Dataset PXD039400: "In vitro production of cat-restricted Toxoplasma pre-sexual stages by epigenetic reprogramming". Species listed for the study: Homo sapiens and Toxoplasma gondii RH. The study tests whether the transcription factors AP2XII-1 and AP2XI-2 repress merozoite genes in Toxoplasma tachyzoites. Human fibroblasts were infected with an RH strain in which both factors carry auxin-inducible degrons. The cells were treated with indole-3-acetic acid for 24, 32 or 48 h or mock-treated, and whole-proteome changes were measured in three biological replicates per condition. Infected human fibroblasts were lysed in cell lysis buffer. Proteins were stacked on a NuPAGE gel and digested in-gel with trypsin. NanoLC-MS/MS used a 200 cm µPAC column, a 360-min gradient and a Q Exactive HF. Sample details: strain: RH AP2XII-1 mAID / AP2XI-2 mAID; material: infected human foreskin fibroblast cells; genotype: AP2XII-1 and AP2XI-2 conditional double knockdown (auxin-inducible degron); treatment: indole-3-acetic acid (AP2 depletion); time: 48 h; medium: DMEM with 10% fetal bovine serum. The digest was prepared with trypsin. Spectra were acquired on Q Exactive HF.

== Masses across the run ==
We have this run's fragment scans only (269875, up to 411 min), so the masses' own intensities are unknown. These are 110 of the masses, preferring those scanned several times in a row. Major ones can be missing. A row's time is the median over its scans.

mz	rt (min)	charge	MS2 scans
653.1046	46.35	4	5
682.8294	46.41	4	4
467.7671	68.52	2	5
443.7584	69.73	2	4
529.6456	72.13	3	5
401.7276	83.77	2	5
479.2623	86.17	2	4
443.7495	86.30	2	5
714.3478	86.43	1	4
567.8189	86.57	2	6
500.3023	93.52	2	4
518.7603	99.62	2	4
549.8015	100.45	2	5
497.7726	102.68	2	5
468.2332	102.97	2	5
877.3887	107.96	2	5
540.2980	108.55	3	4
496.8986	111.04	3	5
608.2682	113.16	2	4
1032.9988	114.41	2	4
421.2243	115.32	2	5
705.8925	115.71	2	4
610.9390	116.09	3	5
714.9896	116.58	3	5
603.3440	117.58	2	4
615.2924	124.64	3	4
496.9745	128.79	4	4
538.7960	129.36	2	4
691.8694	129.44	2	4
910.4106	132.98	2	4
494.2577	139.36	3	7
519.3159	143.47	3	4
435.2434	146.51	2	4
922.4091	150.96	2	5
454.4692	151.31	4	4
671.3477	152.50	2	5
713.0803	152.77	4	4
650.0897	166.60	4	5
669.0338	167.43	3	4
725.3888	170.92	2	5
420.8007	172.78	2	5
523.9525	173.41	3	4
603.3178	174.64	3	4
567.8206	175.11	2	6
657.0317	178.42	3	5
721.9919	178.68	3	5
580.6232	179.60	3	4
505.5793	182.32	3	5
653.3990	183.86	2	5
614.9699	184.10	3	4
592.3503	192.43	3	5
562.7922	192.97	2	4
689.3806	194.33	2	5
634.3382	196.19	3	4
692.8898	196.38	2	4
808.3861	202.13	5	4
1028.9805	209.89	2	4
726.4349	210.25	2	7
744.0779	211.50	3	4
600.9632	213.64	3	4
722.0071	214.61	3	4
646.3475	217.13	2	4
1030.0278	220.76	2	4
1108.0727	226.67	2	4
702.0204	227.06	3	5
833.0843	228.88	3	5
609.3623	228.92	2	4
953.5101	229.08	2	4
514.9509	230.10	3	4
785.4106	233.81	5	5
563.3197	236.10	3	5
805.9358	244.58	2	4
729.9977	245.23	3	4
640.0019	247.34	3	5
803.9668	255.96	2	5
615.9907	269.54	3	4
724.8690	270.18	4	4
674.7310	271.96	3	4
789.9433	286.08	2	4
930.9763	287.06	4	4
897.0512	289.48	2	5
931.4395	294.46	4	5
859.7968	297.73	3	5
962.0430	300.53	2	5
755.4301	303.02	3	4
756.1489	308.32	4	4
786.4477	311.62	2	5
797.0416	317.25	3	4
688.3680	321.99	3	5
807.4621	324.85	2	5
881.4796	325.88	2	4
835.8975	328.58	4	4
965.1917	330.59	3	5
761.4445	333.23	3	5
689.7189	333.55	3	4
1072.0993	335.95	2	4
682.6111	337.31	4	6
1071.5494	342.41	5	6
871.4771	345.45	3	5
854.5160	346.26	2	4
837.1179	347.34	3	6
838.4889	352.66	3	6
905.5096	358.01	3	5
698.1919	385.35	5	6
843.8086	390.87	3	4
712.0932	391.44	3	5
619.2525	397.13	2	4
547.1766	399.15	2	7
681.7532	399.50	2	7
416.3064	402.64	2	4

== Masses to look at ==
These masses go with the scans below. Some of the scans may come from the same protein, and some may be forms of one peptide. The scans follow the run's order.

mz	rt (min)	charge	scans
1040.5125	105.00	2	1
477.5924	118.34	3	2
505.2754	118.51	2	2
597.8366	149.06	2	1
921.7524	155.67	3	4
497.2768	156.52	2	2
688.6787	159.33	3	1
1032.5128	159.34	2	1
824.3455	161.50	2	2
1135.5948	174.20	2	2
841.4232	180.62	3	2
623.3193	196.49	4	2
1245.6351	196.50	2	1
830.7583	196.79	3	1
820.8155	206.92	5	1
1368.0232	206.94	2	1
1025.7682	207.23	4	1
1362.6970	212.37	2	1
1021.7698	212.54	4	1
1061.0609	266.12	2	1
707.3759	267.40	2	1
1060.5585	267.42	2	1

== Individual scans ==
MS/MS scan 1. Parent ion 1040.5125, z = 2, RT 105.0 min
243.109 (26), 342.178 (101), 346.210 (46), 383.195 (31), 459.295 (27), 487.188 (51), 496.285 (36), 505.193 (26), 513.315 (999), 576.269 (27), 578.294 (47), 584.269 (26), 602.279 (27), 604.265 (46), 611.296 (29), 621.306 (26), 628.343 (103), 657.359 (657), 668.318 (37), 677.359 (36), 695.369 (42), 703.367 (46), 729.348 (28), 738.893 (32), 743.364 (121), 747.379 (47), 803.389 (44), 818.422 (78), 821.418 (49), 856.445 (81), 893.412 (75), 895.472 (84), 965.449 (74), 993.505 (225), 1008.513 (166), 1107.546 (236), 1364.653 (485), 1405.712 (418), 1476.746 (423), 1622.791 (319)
What each peak is: y4+ = 513.315, y5+ = 628.343, y6+ = 743.364, y7+ = 856.445, y8+ = 993.505, y9+ = 1107.546, y12+ = 1405.712, y12++ = 703.367, y13+ = 1476.746, b4+ = 505.193, b5+ = 604.265, y4-NH3+ = 496.285, b4-H2O+ = 487.188, b6-CH4SO+ = 611.296, b7-CH4SO+ = 668.318, a5+ = 576.269, precursor-CH4SO++ = 1008.513, internal QN = 243.109
Putative peptide: ELDM[+15.9949]VAGLQNHIDDPQLR
Posterior probability: 0.99
Also possible: none

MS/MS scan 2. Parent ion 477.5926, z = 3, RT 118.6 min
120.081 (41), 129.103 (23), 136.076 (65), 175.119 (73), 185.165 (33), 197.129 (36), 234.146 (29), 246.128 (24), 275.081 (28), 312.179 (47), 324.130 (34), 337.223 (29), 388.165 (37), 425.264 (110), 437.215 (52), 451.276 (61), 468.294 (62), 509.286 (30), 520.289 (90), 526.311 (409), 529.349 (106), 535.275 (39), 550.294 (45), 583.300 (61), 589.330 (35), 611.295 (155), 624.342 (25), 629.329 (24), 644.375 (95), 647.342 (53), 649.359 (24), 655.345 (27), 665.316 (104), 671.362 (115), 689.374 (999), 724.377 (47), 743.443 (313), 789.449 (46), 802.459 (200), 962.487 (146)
What each peak is: y1+ = 175.119, y2+ = 312.179, y3+ = 425.264, y4+ = 526.311, y5+ = 689.374, y6+ = 802.459, y7+ = 962.487, y4-NH3+ = 509.286, y5-H2O+ = 671.362, b3-H2O+ = 337.223, b5-H2O+ = 611.295, b6-H2O+ = 724.377, internal NC[+57.0215] = 275.081, internal LNC[+57.0215] = 388.165, imm. Y = 136.076
Putative peptide: QLLNC[+57.0215]LYTLHR
Posterior probability: 0.99
Also possible: none

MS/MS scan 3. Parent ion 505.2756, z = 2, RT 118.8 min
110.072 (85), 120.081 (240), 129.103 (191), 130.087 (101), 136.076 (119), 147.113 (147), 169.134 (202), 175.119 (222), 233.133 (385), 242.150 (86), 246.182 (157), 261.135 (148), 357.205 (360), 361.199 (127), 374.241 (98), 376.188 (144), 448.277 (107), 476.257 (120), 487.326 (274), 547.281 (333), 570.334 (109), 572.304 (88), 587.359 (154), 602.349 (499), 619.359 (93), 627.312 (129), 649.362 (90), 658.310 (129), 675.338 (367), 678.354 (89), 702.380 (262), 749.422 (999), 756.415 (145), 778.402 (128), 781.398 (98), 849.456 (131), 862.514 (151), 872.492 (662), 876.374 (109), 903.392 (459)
What each peak is: y1+ = 147.113, y2+ = 246.182, y3+ = 374.241, y4+ = 487.326, y5+ = 602.349, y6+ = 749.422, y7+ = 862.514, y1-H2O+ = 129.103, y1-NH3+ = 130.087, a2+ = 233.133, internal LFD = 376.188, imm. F = 120.081
Putative peptide: M[+15.9949]LFDIQVK
Posterior probability: 0.99
Also possible: none

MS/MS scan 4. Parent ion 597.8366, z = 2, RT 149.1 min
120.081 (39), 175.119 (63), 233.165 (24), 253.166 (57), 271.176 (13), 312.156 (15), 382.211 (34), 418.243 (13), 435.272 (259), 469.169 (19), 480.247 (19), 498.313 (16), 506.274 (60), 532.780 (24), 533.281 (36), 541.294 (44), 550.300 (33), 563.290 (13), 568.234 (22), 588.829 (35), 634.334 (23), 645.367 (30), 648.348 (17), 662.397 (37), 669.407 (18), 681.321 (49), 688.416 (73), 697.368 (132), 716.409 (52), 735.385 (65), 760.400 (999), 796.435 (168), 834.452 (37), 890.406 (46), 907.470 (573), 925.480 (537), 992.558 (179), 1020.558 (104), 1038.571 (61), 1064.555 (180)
What each peak is: y1+ = 175.119, y3+ = 435.272, y4+ = 550.300, y5+ = 697.368, y6+ = 796.435, y7+ = 925.480, y8++ = 541.294, b6+ = 760.400, b7+ = 907.470, b8+ = 1020.558, y2-NH3+ = 271.176, y3-NH3+ = 418.243, y8-NH3+ = 1064.555, y8-NH3++ = 532.780, b2-NH3+ = 253.166, b3-NH3+ = 382.211, a8+ = 992.558, precursor-H2O++ = 588.829, imm. F = 120.081
Putative peptide: LREVFDFIR
Posterior probability: 0.99
Also possible: none
Likely also present: SEHDVLFQVTQFPSR/3 at m/z 597.30, with b4+ = 469.169, y4+ = 506.274, b5+ = 568.234, y5+ = 634.334, b6+ = 681.321, y6+ = 735.385, y7+ = 834.452

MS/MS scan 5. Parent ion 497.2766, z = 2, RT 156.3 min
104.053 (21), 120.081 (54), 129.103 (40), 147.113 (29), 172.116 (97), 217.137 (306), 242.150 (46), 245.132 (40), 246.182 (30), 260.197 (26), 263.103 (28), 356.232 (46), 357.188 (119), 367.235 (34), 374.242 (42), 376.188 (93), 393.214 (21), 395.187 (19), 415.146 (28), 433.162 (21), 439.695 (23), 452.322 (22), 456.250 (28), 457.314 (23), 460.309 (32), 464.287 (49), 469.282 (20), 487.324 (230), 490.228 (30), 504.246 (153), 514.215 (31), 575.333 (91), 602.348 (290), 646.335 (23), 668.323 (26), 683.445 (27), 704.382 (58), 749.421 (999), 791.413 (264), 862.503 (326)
Compared with scan 3, this peptide measures about 16.00 Da lighter. The peaks in common include scan 3's y1+, y2+, y3+, y4+, y5+, y6+ and y7+.
What each peak is: y1+ = 147.113, y2+ = 246.182, y3+ = 374.242, y4+ = 487.324, y5+ = 602.348, y6+ = 749.421, y7+ = 862.503, b2+ = 245.132, y1-H2O+ = 129.103, y3-H2O+ = 356.232, a2+ = 217.137, internal IQ = 242.150, internal FD = 263.103, internal LFD = 376.188, internal FDIQ = 504.246, imm. M = 104.053, imm. F = 120.081
Putative peptide: MLFDIQVK
Posterior probability: 0.99
Also possible: none

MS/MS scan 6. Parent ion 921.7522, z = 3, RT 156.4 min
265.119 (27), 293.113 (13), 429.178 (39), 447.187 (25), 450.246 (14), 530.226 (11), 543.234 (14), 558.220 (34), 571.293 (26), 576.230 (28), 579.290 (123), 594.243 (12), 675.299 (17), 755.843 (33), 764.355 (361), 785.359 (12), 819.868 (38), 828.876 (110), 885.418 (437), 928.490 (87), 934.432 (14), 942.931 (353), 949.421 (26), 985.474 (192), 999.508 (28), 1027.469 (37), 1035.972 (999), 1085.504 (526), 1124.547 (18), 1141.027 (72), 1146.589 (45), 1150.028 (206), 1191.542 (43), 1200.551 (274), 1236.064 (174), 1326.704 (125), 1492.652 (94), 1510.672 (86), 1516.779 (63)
What each peak is: y3+ = 450.246, y4+ = 579.290, y8+ = 985.474, y9++ = 571.293, y12++ = 764.355, y13++ = 828.876, y14++ = 885.418, y15++ = 942.931, y16++ = 1035.972, y17++ = 1085.504, y18++ = 1150.028, y19++ = 1200.551, y20++ = 1236.064, b2+ = 293.113, b5+ = 594.243, y9-NH3+ = 1124.547, y12-NH3+ = 1510.672, y12-NH3++ = 755.843, y13-H2O++ = 819.868, y18-H2O++ = 1141.027, y19-H2O++ = 1191.542, b4-H2O+ = 447.187, b5-H2O+ = 576.230, b6-H2O+ = 675.299, a2+ = 265.119, internal EVWD = 530.226, internal PC[+57.0215]ER = 543.234
Putative peptide: EYATEVWDIEPC[+57.0215]ERPPPDEFQR
Posterior probability: 0.99
Also possible: none

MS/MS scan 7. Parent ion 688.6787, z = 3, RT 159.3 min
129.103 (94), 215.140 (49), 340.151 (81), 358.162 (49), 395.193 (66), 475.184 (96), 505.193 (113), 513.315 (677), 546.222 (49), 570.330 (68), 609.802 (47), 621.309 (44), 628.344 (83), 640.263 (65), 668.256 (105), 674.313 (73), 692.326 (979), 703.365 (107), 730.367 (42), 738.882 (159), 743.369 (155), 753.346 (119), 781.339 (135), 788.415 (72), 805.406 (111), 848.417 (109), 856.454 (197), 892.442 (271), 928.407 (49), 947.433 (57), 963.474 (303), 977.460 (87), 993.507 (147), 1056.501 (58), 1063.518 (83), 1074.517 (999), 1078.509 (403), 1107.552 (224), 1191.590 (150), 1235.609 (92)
Relative to scan 1, the neutral mass is about 16.00 Da lighter. The peaks in common include that scan's y4+, y5+, y6+, y7+, y8+, y9+ and y12++.
What each peak is: y4+ = 513.315, y5+ = 628.344, y6+ = 743.369, y7+ = 856.454, y8+ = 993.507, y9+ = 1107.552, y10+ = 1235.609, y12++ = 703.365, y13++ = 738.882, y14++ = 788.415, b3+ = 358.162, y10-NH3++ = 609.802, y13-NH3++ = 730.367, b3-H2O+ = 340.151, a2+ = 215.140
Putative peptide: ELDMVAGLQNHIDDPQLR
Posterior probability: 0.99
Also possible: none
Likely also present: ALLDASIPFDDAK/2 at m/z 688.36, with y6+ = 692.326, y7+ = 805.406, y8+ = 892.442, y9+ = 963.474, y10+ = 1078.509, y11+ = 1191.590

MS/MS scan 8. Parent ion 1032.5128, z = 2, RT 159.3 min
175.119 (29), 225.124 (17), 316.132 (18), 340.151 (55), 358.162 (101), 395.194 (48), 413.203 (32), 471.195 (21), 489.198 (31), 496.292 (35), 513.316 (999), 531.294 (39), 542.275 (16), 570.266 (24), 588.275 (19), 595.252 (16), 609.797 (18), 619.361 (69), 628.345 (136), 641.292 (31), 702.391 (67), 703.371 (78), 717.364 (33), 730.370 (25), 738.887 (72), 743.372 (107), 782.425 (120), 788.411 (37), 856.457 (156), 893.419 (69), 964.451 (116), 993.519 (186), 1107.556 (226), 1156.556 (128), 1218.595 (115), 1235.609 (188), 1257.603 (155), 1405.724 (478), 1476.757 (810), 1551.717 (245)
The same neutral mass as scan 7, in a different charge state and at about the same time. The peaks in common include that scan's y6+, y7+, y8+, y9+, y10+, y12++, y13++ and y14++.
What each peak is: y1+ = 175.119, y4+ = 513.316, y5+ = 628.345, y6+ = 743.372, y7+ = 856.457, y8+ = 993.519, y9+ = 1107.556, y10+ = 1235.609, y12+ = 1405.724, y12++ = 703.371, y13+ = 1476.757, y13++ = 738.887, y14++ = 788.411, b3+ = 358.162, b4+ = 489.198, b5+ = 588.275, b14+ = 1551.717, y4-NH3+ = 496.292, y10-NH3+ = 1218.595, y10-NH3++ = 609.797, y13-NH3++ = 730.370, b2-H2O+ = 225.124, b3-H2O+ = 340.151, b4-H2O+ = 471.195, b5-H2O+ = 570.266, b6-H2O+ = 641.292
Putative peptide: ELDMVAGLQNHIDDPQLR
Posterior probability: 0.99
Also possible: none

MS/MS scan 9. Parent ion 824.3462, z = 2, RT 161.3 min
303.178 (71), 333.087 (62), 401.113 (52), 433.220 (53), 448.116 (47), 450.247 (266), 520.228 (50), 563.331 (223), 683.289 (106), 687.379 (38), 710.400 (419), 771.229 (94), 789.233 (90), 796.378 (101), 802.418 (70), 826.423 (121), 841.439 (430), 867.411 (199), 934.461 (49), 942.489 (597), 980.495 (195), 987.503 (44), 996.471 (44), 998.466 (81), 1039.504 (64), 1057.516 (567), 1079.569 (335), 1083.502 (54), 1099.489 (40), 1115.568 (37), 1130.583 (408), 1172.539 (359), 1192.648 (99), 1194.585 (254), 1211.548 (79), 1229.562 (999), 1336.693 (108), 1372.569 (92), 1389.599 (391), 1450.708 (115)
What each peak is: y3+ = 303.178, y4+ = 450.247, y5+ = 563.331, y6+ = 710.400, y7+ = 841.439, y8+ = 942.489, y9+ = 1057.516, y10+ = 1172.539, y11+ = 1229.562, y12+ = 1389.599, y4-NH3+ = 433.220, y9-H2O+ = 1039.504, y11-H2O+ = 1211.548, y12-NH3+ = 1372.569, b3-H2O+ = 401.113, b7-H2O+ = 789.233, internal C[+57.0215]GD = 333.087, internal C[+57.0215]GDD = 448.116
Putative peptide: EEC[+57.0215]GDDTMFIFGAR
Posterior probability: 0.99
Also possible: none
Likely also present: TPNGSIVIALYDEEK/2 at m/z 824.93, with y4+ = 520.228, y5+ = 683.289, y6+ = 796.378, y7+ = 867.411, y8+ = 980.495, y9+ = 1079.569, y10+ = 1192.648, y12+ = 1336.693

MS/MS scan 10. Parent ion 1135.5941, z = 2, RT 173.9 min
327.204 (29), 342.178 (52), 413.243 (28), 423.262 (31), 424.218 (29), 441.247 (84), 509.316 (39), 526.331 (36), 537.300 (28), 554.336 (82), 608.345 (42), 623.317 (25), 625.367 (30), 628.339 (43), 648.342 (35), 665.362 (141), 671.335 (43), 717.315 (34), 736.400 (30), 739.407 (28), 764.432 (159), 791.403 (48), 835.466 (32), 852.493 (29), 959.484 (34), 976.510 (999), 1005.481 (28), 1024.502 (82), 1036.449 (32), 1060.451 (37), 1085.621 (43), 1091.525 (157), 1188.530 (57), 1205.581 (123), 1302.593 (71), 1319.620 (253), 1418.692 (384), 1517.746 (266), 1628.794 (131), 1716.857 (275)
What each peak is: y3+ = 423.262, y5+ = 665.362, y6+ = 764.432, y8+ = 976.510, y10+ = 1205.581, y11+ = 1319.620, y12+ = 1418.692, y15+ = 1716.857, b3+ = 327.204, b4+ = 441.247, b5+ = 554.336, b6+ = 625.367, b8+ = 852.493, y5-NH3+ = 648.342, y8-NH3+ = 959.484, y11-NH3+ = 1302.593, y14-NH3+ = 1628.794, b4-NH3+ = 424.218, b5-NH3+ = 537.300, b6-NH3+ = 608.345, b7-NH3+ = 736.400, b8-NH3+ = 835.466, a5+ = 526.331, internal NNI = 342.178
Putative peptide: LVNNIAQVVNNDPDVNQYLK
Posterior probability: 0.99
Also possible: none

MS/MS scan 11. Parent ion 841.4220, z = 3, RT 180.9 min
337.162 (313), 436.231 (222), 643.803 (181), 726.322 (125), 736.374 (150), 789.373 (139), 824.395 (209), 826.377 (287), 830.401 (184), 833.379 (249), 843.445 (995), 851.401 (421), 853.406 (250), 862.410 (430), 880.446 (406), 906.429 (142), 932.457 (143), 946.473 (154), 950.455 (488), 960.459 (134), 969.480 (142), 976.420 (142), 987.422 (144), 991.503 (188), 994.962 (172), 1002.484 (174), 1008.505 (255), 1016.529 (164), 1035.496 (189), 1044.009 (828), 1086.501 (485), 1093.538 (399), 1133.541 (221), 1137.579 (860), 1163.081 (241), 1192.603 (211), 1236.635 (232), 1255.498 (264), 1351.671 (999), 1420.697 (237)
What each peak is: y9+ = 1137.579, y10+ = 1236.635, y11+ = 1351.671, y17++ = 1044.009, y18++ = 1093.538, b3+ = 337.162, b4+ = 436.231, b11++ = 643.803, y8-NH3+ = 991.503, y17-NH3++ = 1035.496, b8-H2O+ = 862.410
Putative peptide: AQHVVDETYKDVEQW[+31.9898]TTLSIK
Posterior probability: 0.35
Also possible: none

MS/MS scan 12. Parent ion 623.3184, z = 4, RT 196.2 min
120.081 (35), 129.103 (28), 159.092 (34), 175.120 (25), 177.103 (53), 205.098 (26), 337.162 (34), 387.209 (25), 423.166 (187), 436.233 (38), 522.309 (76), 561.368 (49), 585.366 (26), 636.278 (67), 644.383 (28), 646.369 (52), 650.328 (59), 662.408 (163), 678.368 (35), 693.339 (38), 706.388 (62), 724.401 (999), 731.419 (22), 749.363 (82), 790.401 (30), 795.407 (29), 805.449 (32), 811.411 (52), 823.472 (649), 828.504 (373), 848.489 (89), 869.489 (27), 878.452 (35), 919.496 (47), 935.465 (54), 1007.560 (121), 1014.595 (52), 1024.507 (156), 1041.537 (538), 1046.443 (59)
What each peak is: y5+ = 561.368, y6+ = 662.408, y7+ = 848.489, y12++ = 724.401, b3+ = 337.162, b4+ = 436.233, b6+ = 650.328, b12++ = 693.339, y1-H2O+ = 129.103, imm. W = 159.092
Putative peptide: AQHVVDETYKDVEQWTTLSIK
Posterior probability: 0.90
Also possible: none

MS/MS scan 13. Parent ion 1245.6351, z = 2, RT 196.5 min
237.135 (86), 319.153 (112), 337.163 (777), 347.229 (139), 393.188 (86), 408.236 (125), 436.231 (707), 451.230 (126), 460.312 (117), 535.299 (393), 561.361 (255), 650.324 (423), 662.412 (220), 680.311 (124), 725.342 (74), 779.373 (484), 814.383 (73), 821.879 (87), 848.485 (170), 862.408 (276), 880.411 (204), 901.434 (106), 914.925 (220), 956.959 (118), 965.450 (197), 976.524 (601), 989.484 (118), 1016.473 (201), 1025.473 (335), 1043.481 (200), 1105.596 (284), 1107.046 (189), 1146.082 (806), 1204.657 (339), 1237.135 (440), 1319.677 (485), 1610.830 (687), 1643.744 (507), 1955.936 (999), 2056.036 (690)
Same neutral mass as scan 12, in a different charge state and at about the same time. Shared peaks include that scan's b3+, b4+, b6+, y5+, y6+ and y7+.
What each peak is: y3+ = 347.229, y4+ = 460.312, y5+ = 561.361, y6+ = 662.412, y7+ = 848.485, y9+ = 1105.596, y10+ = 1204.657, y11+ = 1319.677, y13+ = 1610.830, y16+ = 1955.936, y19++ = 1146.082, b3+ = 337.163, b4+ = 436.231, b5+ = 535.299, b6+ = 650.324, b7+ = 779.373, b8+ = 880.411, b9+ = 1043.481, b14++ = 821.879, b15++ = 914.925, b16++ = 965.450, b3-H2O+ = 319.153, b8-H2O+ = 862.408, b9-H2O+ = 1025.473, a4+ = 408.236, internal HV = 237.135, internal HVVD = 451.230
Putative peptide: AQHVVDETYKDVEQWTTLSIK
Posterior probability: 0.99
Also possible: none

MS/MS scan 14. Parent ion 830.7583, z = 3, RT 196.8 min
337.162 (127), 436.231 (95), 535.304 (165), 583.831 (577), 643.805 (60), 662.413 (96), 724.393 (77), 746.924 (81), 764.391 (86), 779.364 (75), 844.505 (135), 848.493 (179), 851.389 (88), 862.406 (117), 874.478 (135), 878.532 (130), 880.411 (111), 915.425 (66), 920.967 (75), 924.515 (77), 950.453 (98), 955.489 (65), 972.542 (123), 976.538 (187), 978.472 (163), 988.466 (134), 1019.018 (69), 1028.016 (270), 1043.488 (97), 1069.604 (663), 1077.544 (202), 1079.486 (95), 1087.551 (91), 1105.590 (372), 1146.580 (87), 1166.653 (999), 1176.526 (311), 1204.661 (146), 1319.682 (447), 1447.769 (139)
Same neutral mass as scan 13, in a different charge state and at about the same time. The peaks in common include scan 13's b7+, b8+, b9+, y6+, y7+, y9+, y10+ and y11+.
What each peak is: y6+ = 662.413, y7+ = 848.493, y8+ = 976.538, y9+ = 1105.590, y10+ = 1204.661, y11+ = 1319.682, y12+ = 1447.769, y12++ = 724.393, y15++ = 920.967, y16++ = 978.472, y17++ = 1028.016, y18++ = 1077.544, y19+++ = 764.391, b3+ = 337.162, b4+ = 436.231, b5+ = 535.304, b7+ = 779.364, b8+ = 880.411, b9+ = 1043.488, b11++ = 643.805, y17-H2O++ = 1019.018, b8-H2O+ = 862.406
Putative peptide: AQHVVDETYKDVEQWTTLSIK
Posterior probability: 0.99
Also possible: none

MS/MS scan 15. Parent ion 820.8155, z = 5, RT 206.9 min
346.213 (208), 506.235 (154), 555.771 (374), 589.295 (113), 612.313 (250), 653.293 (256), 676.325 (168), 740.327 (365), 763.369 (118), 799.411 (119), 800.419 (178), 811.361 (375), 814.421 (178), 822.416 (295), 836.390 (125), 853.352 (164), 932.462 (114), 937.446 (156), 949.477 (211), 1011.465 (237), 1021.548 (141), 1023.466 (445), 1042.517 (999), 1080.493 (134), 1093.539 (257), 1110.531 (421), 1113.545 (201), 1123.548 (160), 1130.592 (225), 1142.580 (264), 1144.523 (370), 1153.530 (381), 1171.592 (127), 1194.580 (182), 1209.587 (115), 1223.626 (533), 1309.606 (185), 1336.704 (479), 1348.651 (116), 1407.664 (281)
What each peak is: y6+ = 653.293, y7+ = 740.327, y8+ = 811.361, y23++ = 1153.530, b3+ = 346.213, y6-CH4SO+ = 589.295, y7-CH4SO+ = 676.325, y23-H2O++ = 1144.523
Putative peptide: VVFLPNYNVSHAQVIIPASDLSQHISTAGTEASGTSNM[+15.9949]K
Posterior probability: 0.60
Also possible: none

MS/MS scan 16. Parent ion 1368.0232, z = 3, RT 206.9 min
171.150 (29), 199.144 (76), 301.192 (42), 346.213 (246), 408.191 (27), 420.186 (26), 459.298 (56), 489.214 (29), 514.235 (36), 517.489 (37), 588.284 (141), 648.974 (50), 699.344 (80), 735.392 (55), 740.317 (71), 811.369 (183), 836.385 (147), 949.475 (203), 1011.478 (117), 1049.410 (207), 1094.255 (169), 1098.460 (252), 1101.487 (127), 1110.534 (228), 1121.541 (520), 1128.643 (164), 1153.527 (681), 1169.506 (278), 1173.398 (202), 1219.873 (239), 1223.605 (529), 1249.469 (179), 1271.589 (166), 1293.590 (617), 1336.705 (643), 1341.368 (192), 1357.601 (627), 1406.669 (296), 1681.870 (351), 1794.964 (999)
What each peak is: y3+ = 408.191, y7+ = 740.317, y8+ = 811.369, y11+ = 1098.460, y12+ = 1169.506, y14+ = 1357.601, y23++ = 1153.527, b2+ = 199.144, b3+ = 346.213, b4+ = 459.298, b13++ = 735.392, b16+ = 1794.964, y14-CH4SO+ = 1293.590, y28-H2O++ = 1406.669, a2+ = 171.150
Putative peptide: VVFLPNYNVSHAQVIIPASDLSQHISTAGTEASGTSNM[+15.9949]K with an M+2 precursor
Posterior probability: 0.90
Also possible: none

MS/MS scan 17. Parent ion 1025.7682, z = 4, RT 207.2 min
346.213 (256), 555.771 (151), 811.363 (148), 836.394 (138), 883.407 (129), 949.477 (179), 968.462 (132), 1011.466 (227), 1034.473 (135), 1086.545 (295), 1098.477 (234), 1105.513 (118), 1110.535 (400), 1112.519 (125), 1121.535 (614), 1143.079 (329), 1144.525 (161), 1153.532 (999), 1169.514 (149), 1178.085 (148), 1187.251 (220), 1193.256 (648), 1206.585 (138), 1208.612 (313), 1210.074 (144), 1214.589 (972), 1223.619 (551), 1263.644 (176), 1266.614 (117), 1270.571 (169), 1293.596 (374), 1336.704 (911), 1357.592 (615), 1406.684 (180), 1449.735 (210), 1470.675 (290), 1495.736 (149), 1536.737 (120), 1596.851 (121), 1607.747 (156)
What each peak is: y8+ = 811.363, y11+ = 1098.477, y12+ = 1169.514, y13+ = 1270.571, y14+ = 1357.592, y15+ = 1470.675, y16+ = 1607.747, y19++ = 968.462, y23++ = 1153.532, y24++ = 1210.074, y25++ = 1266.614, y35+++ = 1214.589, b3+ = 346.213, y11-CH4SO+ = 1034.473, y12-CH4SO+ = 1105.513, y14-CH4SO+ = 1293.596, y23-CH4SO++ = 1121.535, y23-H2O++ = 1144.525, y28-H2O++ = 1406.684
Putative peptide: VVFLPNYNVSHAQVIIPASDLSQHISTAGTEASGTSNM[+15.9949]K
Posterior probability: 0.90
Also possible: none

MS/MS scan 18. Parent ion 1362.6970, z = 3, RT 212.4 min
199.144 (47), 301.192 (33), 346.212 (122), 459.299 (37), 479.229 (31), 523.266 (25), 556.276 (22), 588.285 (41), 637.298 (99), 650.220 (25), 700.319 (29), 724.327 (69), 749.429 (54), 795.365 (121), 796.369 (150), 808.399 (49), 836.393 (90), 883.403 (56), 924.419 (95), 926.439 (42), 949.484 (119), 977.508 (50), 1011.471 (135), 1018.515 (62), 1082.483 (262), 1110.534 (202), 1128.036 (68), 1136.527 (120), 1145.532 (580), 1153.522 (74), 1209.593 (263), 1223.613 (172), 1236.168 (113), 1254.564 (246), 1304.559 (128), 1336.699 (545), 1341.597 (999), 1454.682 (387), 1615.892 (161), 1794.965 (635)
What each peak is: y4+ = 479.229, y6+ = 637.298, y7+ = 724.327, y8+ = 795.365, y9+ = 924.419, y11+ = 1082.483, y12+ = 1153.522, y13+ = 1254.564, y14+ = 1341.597, y15+ = 1454.682, y16++ = 796.369, y23++ = 1145.532, b2+ = 199.144, b3+ = 346.212, b4+ = 459.299, b16+ = 1794.965, y23-H2O++ = 1136.527
Putative peptide: VVFLPNYNVSHAQVIIPASDLSQHISTAGTEASGTSNMK with an M+2 precursor
Posterior probability: 0.90
Also possible: none

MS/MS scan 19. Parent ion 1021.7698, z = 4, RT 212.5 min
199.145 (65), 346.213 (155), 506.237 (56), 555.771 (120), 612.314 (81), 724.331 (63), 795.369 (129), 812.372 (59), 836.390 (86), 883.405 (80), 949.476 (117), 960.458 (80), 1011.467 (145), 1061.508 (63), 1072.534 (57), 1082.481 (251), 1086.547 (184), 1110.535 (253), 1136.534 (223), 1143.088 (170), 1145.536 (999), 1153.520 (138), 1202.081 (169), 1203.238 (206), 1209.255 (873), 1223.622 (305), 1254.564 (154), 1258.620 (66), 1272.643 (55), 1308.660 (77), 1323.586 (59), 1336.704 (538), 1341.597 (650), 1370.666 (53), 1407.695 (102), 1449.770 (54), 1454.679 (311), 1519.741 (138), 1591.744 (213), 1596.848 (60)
Against scan 17, the neutral mass is about 15.99 Da lighter. Shared peaks include scan 17's b3+. Moved by the same mass: scan 17's y8+ to 795.369, y11+ to 1082.481, y12+ to 1153.520, y13+ to 1254.564, y14+ to 1341.597.
What each peak is: y7+ = 724.331, y8+ = 795.369, y11+ = 1082.481, y12+ = 1153.520, y13+ = 1254.564, y14+ = 1341.597, y15+ = 1454.679, y16+ = 1591.744, y19++ = 960.458, y23++ = 1145.536, y24++ = 1202.081, y25++ = 1258.620, y28++ = 1407.695, y30++ = 1519.741, y35+++ = 1209.255, b2+ = 199.145, b3+ = 346.213, y14-H2O+ = 1323.586, y23-H2O++ = 1136.534
Putative peptide: VVFLPNYNVSHAQVIIPASDLSQHISTAGTEASGTSNMK
Posterior probability: 0.90
Also possible: none

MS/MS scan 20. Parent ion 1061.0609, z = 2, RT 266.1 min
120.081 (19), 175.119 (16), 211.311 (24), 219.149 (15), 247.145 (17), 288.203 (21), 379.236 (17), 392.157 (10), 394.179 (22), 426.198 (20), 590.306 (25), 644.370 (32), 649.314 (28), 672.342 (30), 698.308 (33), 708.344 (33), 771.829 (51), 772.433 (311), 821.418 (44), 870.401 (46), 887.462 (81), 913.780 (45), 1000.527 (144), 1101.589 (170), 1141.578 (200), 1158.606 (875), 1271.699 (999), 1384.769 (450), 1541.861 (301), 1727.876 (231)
What each peak is: y1+ = 175.119, y2+ = 288.203, y5+ = 644.370, y7+ = 772.433, y8+ = 887.462, y9+ = 1000.527, y10+ = 1101.589, y11+ = 1158.606, y12+ = 1271.699, y13+ = 1384.769, b2+ = 247.145, b3+ = 394.179, y11-NH3+ = 1141.578, a2+ = 219.149, imm. F = 120.081
Putative peptide: FVM[+15.9949]N[+0.9840]GGLILGTLDGANIEIR with an M+1 precursor
Posterior probability: 0.90
Also possible: none

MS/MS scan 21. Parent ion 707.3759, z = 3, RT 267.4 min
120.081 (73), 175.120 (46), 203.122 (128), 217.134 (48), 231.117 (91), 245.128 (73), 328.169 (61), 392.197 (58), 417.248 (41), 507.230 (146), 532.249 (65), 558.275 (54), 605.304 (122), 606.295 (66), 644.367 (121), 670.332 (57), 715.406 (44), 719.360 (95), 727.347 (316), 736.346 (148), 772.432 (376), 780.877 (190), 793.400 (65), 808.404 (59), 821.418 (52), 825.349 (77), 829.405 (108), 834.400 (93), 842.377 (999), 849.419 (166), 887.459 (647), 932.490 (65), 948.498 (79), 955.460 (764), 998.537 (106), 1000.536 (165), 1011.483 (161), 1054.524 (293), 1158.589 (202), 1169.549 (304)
What each peak is: y1+ = 175.120, y3+ = 417.248, y5+ = 644.367, y6+ = 715.406, y7+ = 772.432, y8+ = 887.459, y9+ = 1000.536, y11+ = 1158.589, b7+ = 736.346, b8+ = 849.419, a8+ = 821.418, imm. F = 120.081
Putative peptide: FVM[+15.9949]N[+0.9840]GGLILGTLDGANIEIR
Posterior probability: 0.90
Also possible: none

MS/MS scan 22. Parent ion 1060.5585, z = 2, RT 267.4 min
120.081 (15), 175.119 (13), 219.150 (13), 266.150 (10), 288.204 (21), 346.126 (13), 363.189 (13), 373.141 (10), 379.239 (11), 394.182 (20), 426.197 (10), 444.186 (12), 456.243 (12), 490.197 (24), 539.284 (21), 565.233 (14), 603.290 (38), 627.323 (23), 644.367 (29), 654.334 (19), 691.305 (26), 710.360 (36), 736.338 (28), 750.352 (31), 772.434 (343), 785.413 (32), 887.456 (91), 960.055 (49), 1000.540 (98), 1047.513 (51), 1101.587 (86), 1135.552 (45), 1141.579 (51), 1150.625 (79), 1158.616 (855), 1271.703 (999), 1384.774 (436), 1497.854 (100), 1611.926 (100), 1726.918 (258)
Same neutral mass as scan 21, in a different charge state and at about the same time. The peaks in common include scan 21's b7+, y1+, y5+, y7+, y8+ and y9+.
What each peak is: y1+ = 175.119, y2+ = 288.204, y5+ = 644.367, y7+ = 772.434, y8+ = 887.456, y9+ = 1000.540, y10+ = 1101.587, y11+ = 1158.616, y12+ = 1271.703, y13+ = 1384.774, y14+ = 1497.854, y16+ = 1611.926, y17+ = 1726.918, b3+ = 394.182, b7+ = 736.338, y11-NH3+ = 1141.579, a2+ = 219.150, imm. F = 120.081
Putative peptide: FVM[+15.9949]N[+0.9840]GGLILGTLDGANIEIR
Posterior probability: 0.90
Also possible: none

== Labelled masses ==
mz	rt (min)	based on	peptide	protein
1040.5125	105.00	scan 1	ELDM[+15.9949]VAGLQNHIDDPQLR	Alpha-1,4 glucan phosphorylase (A0A125YFU7)
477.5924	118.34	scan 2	QLLNC[+57.0215]LYTLHR	Alpha-1,4 glucan phosphorylase (A0A125YFU7)
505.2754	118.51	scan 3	M[+15.9949]LFDIQVK	Alpha-1,4 glucan phosphorylase (A0A125YFU7)
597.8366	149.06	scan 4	LREVFDFIR	Alpha-1,4 glucan phosphorylase (A0A125YFU7)
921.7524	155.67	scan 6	EYATEVWDIEPC[+57.0215]ERPPPDEFQR	Alpha-1,4 glucan phosphorylase (A0A125YFU7)
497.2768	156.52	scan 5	MLFDIQVK	Alpha-1,4 glucan phosphorylase (A0A125YFU7)
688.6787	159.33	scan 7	ELDMVAGLQNHIDDPQLR	Alpha-1,4 glucan phosphorylase (A0A125YFU7)
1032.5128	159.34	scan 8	ELDMVAGLQNHIDDPQLR	Alpha-1,4 glucan phosphorylase (A0A125YFU7)
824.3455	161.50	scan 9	EEC[+57.0215]GDDTMFIFGAR	Alpha-1,4 glucan phosphorylase (A0A125YFU7)
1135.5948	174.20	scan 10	LVNNIAQVVNNDPDVNQYLK	Alpha-1,4 glucan phosphorylase (A0A125YFU7)
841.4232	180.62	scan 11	AQHVVDETYKDVEQW[+31.9898]TTLSIK (only a guess)	Alpha-1,4 glucan phosphorylase (A0A125YFU7), if the peptide is right
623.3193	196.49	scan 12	AQHVVDETYKDVEQWTTLSIK	Alpha-1,4 glucan phosphorylase (A0A125YFU7)
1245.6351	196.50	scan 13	AQHVVDETYKDVEQWTTLSIK	Alpha-1,4 glucan phosphorylase (A0A125YFU7)
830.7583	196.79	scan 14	AQHVVDETYKDVEQWTTLSIK	Alpha-1,4 glucan phosphorylase (A0A125YFU7)
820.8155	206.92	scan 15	VVFLPNYNVSHAQVIIPASDLSQHISTAGTEASGTSNM[+15.9949]K (uncertain)	Alpha-1,4 glucan phosphorylase (A0A125YFU7), if the peptide is right
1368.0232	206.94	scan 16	VVFLPNYNVSHAQVIIPASDLSQHISTAGTEASGTSNM[+15.9949]K with an M+2 precursor	Alpha-1,4 glucan phosphorylase (A0A125YFU7)
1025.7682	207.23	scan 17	VVFLPNYNVSHAQVIIPASDLSQHISTAGTEASGTSNM[+15.9949]K	Alpha-1,4 glucan phosphorylase (A0A125YFU7)
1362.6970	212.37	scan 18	VVFLPNYNVSHAQVIIPASDLSQHISTAGTEASGTSNMK with an M+2 precursor	Alpha-1,4 glucan phosphorylase (A0A125YFU7)
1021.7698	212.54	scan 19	VVFLPNYNVSHAQVIIPASDLSQHISTAGTEASGTSNMK	Alpha-1,4 glucan phosphorylase (A0A125YFU7)
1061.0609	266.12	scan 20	FVM[+15.9949]N[+0.9840]GGLILGTLDGANIEIR with an M+1 precursor	Alpha-1,4 glucan phosphorylase (A0A125YFU7)
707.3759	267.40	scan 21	FVM[+15.9949]N[+0.9840]GGLILGTLDGANIEIR	Alpha-1,4 glucan phosphorylase (A0A125YFU7)
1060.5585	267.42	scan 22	FVM[+15.9949]N[+0.9840]GGLILGTLDGANIEIR	Alpha-1,4 glucan phosphorylase (A0A125YFU7)

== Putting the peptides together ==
- Scans 1, 2, 3, 4, 5, 6, 7, 8, 9, 10, 12, 13, 14, 16, 17, 18, 19, 20, 21 and 22: 10 peptides of Alpha-1,4 glucan phosphorylase (BN1205_094750, A0A125YFU7, Toxoplasma gondii). These scans cover residues 562-579, 610-617, 625-635, 674-766, 788-796, 842-862 and 878-899 of its 913 residues. Scans 11 and 15 may belong here too.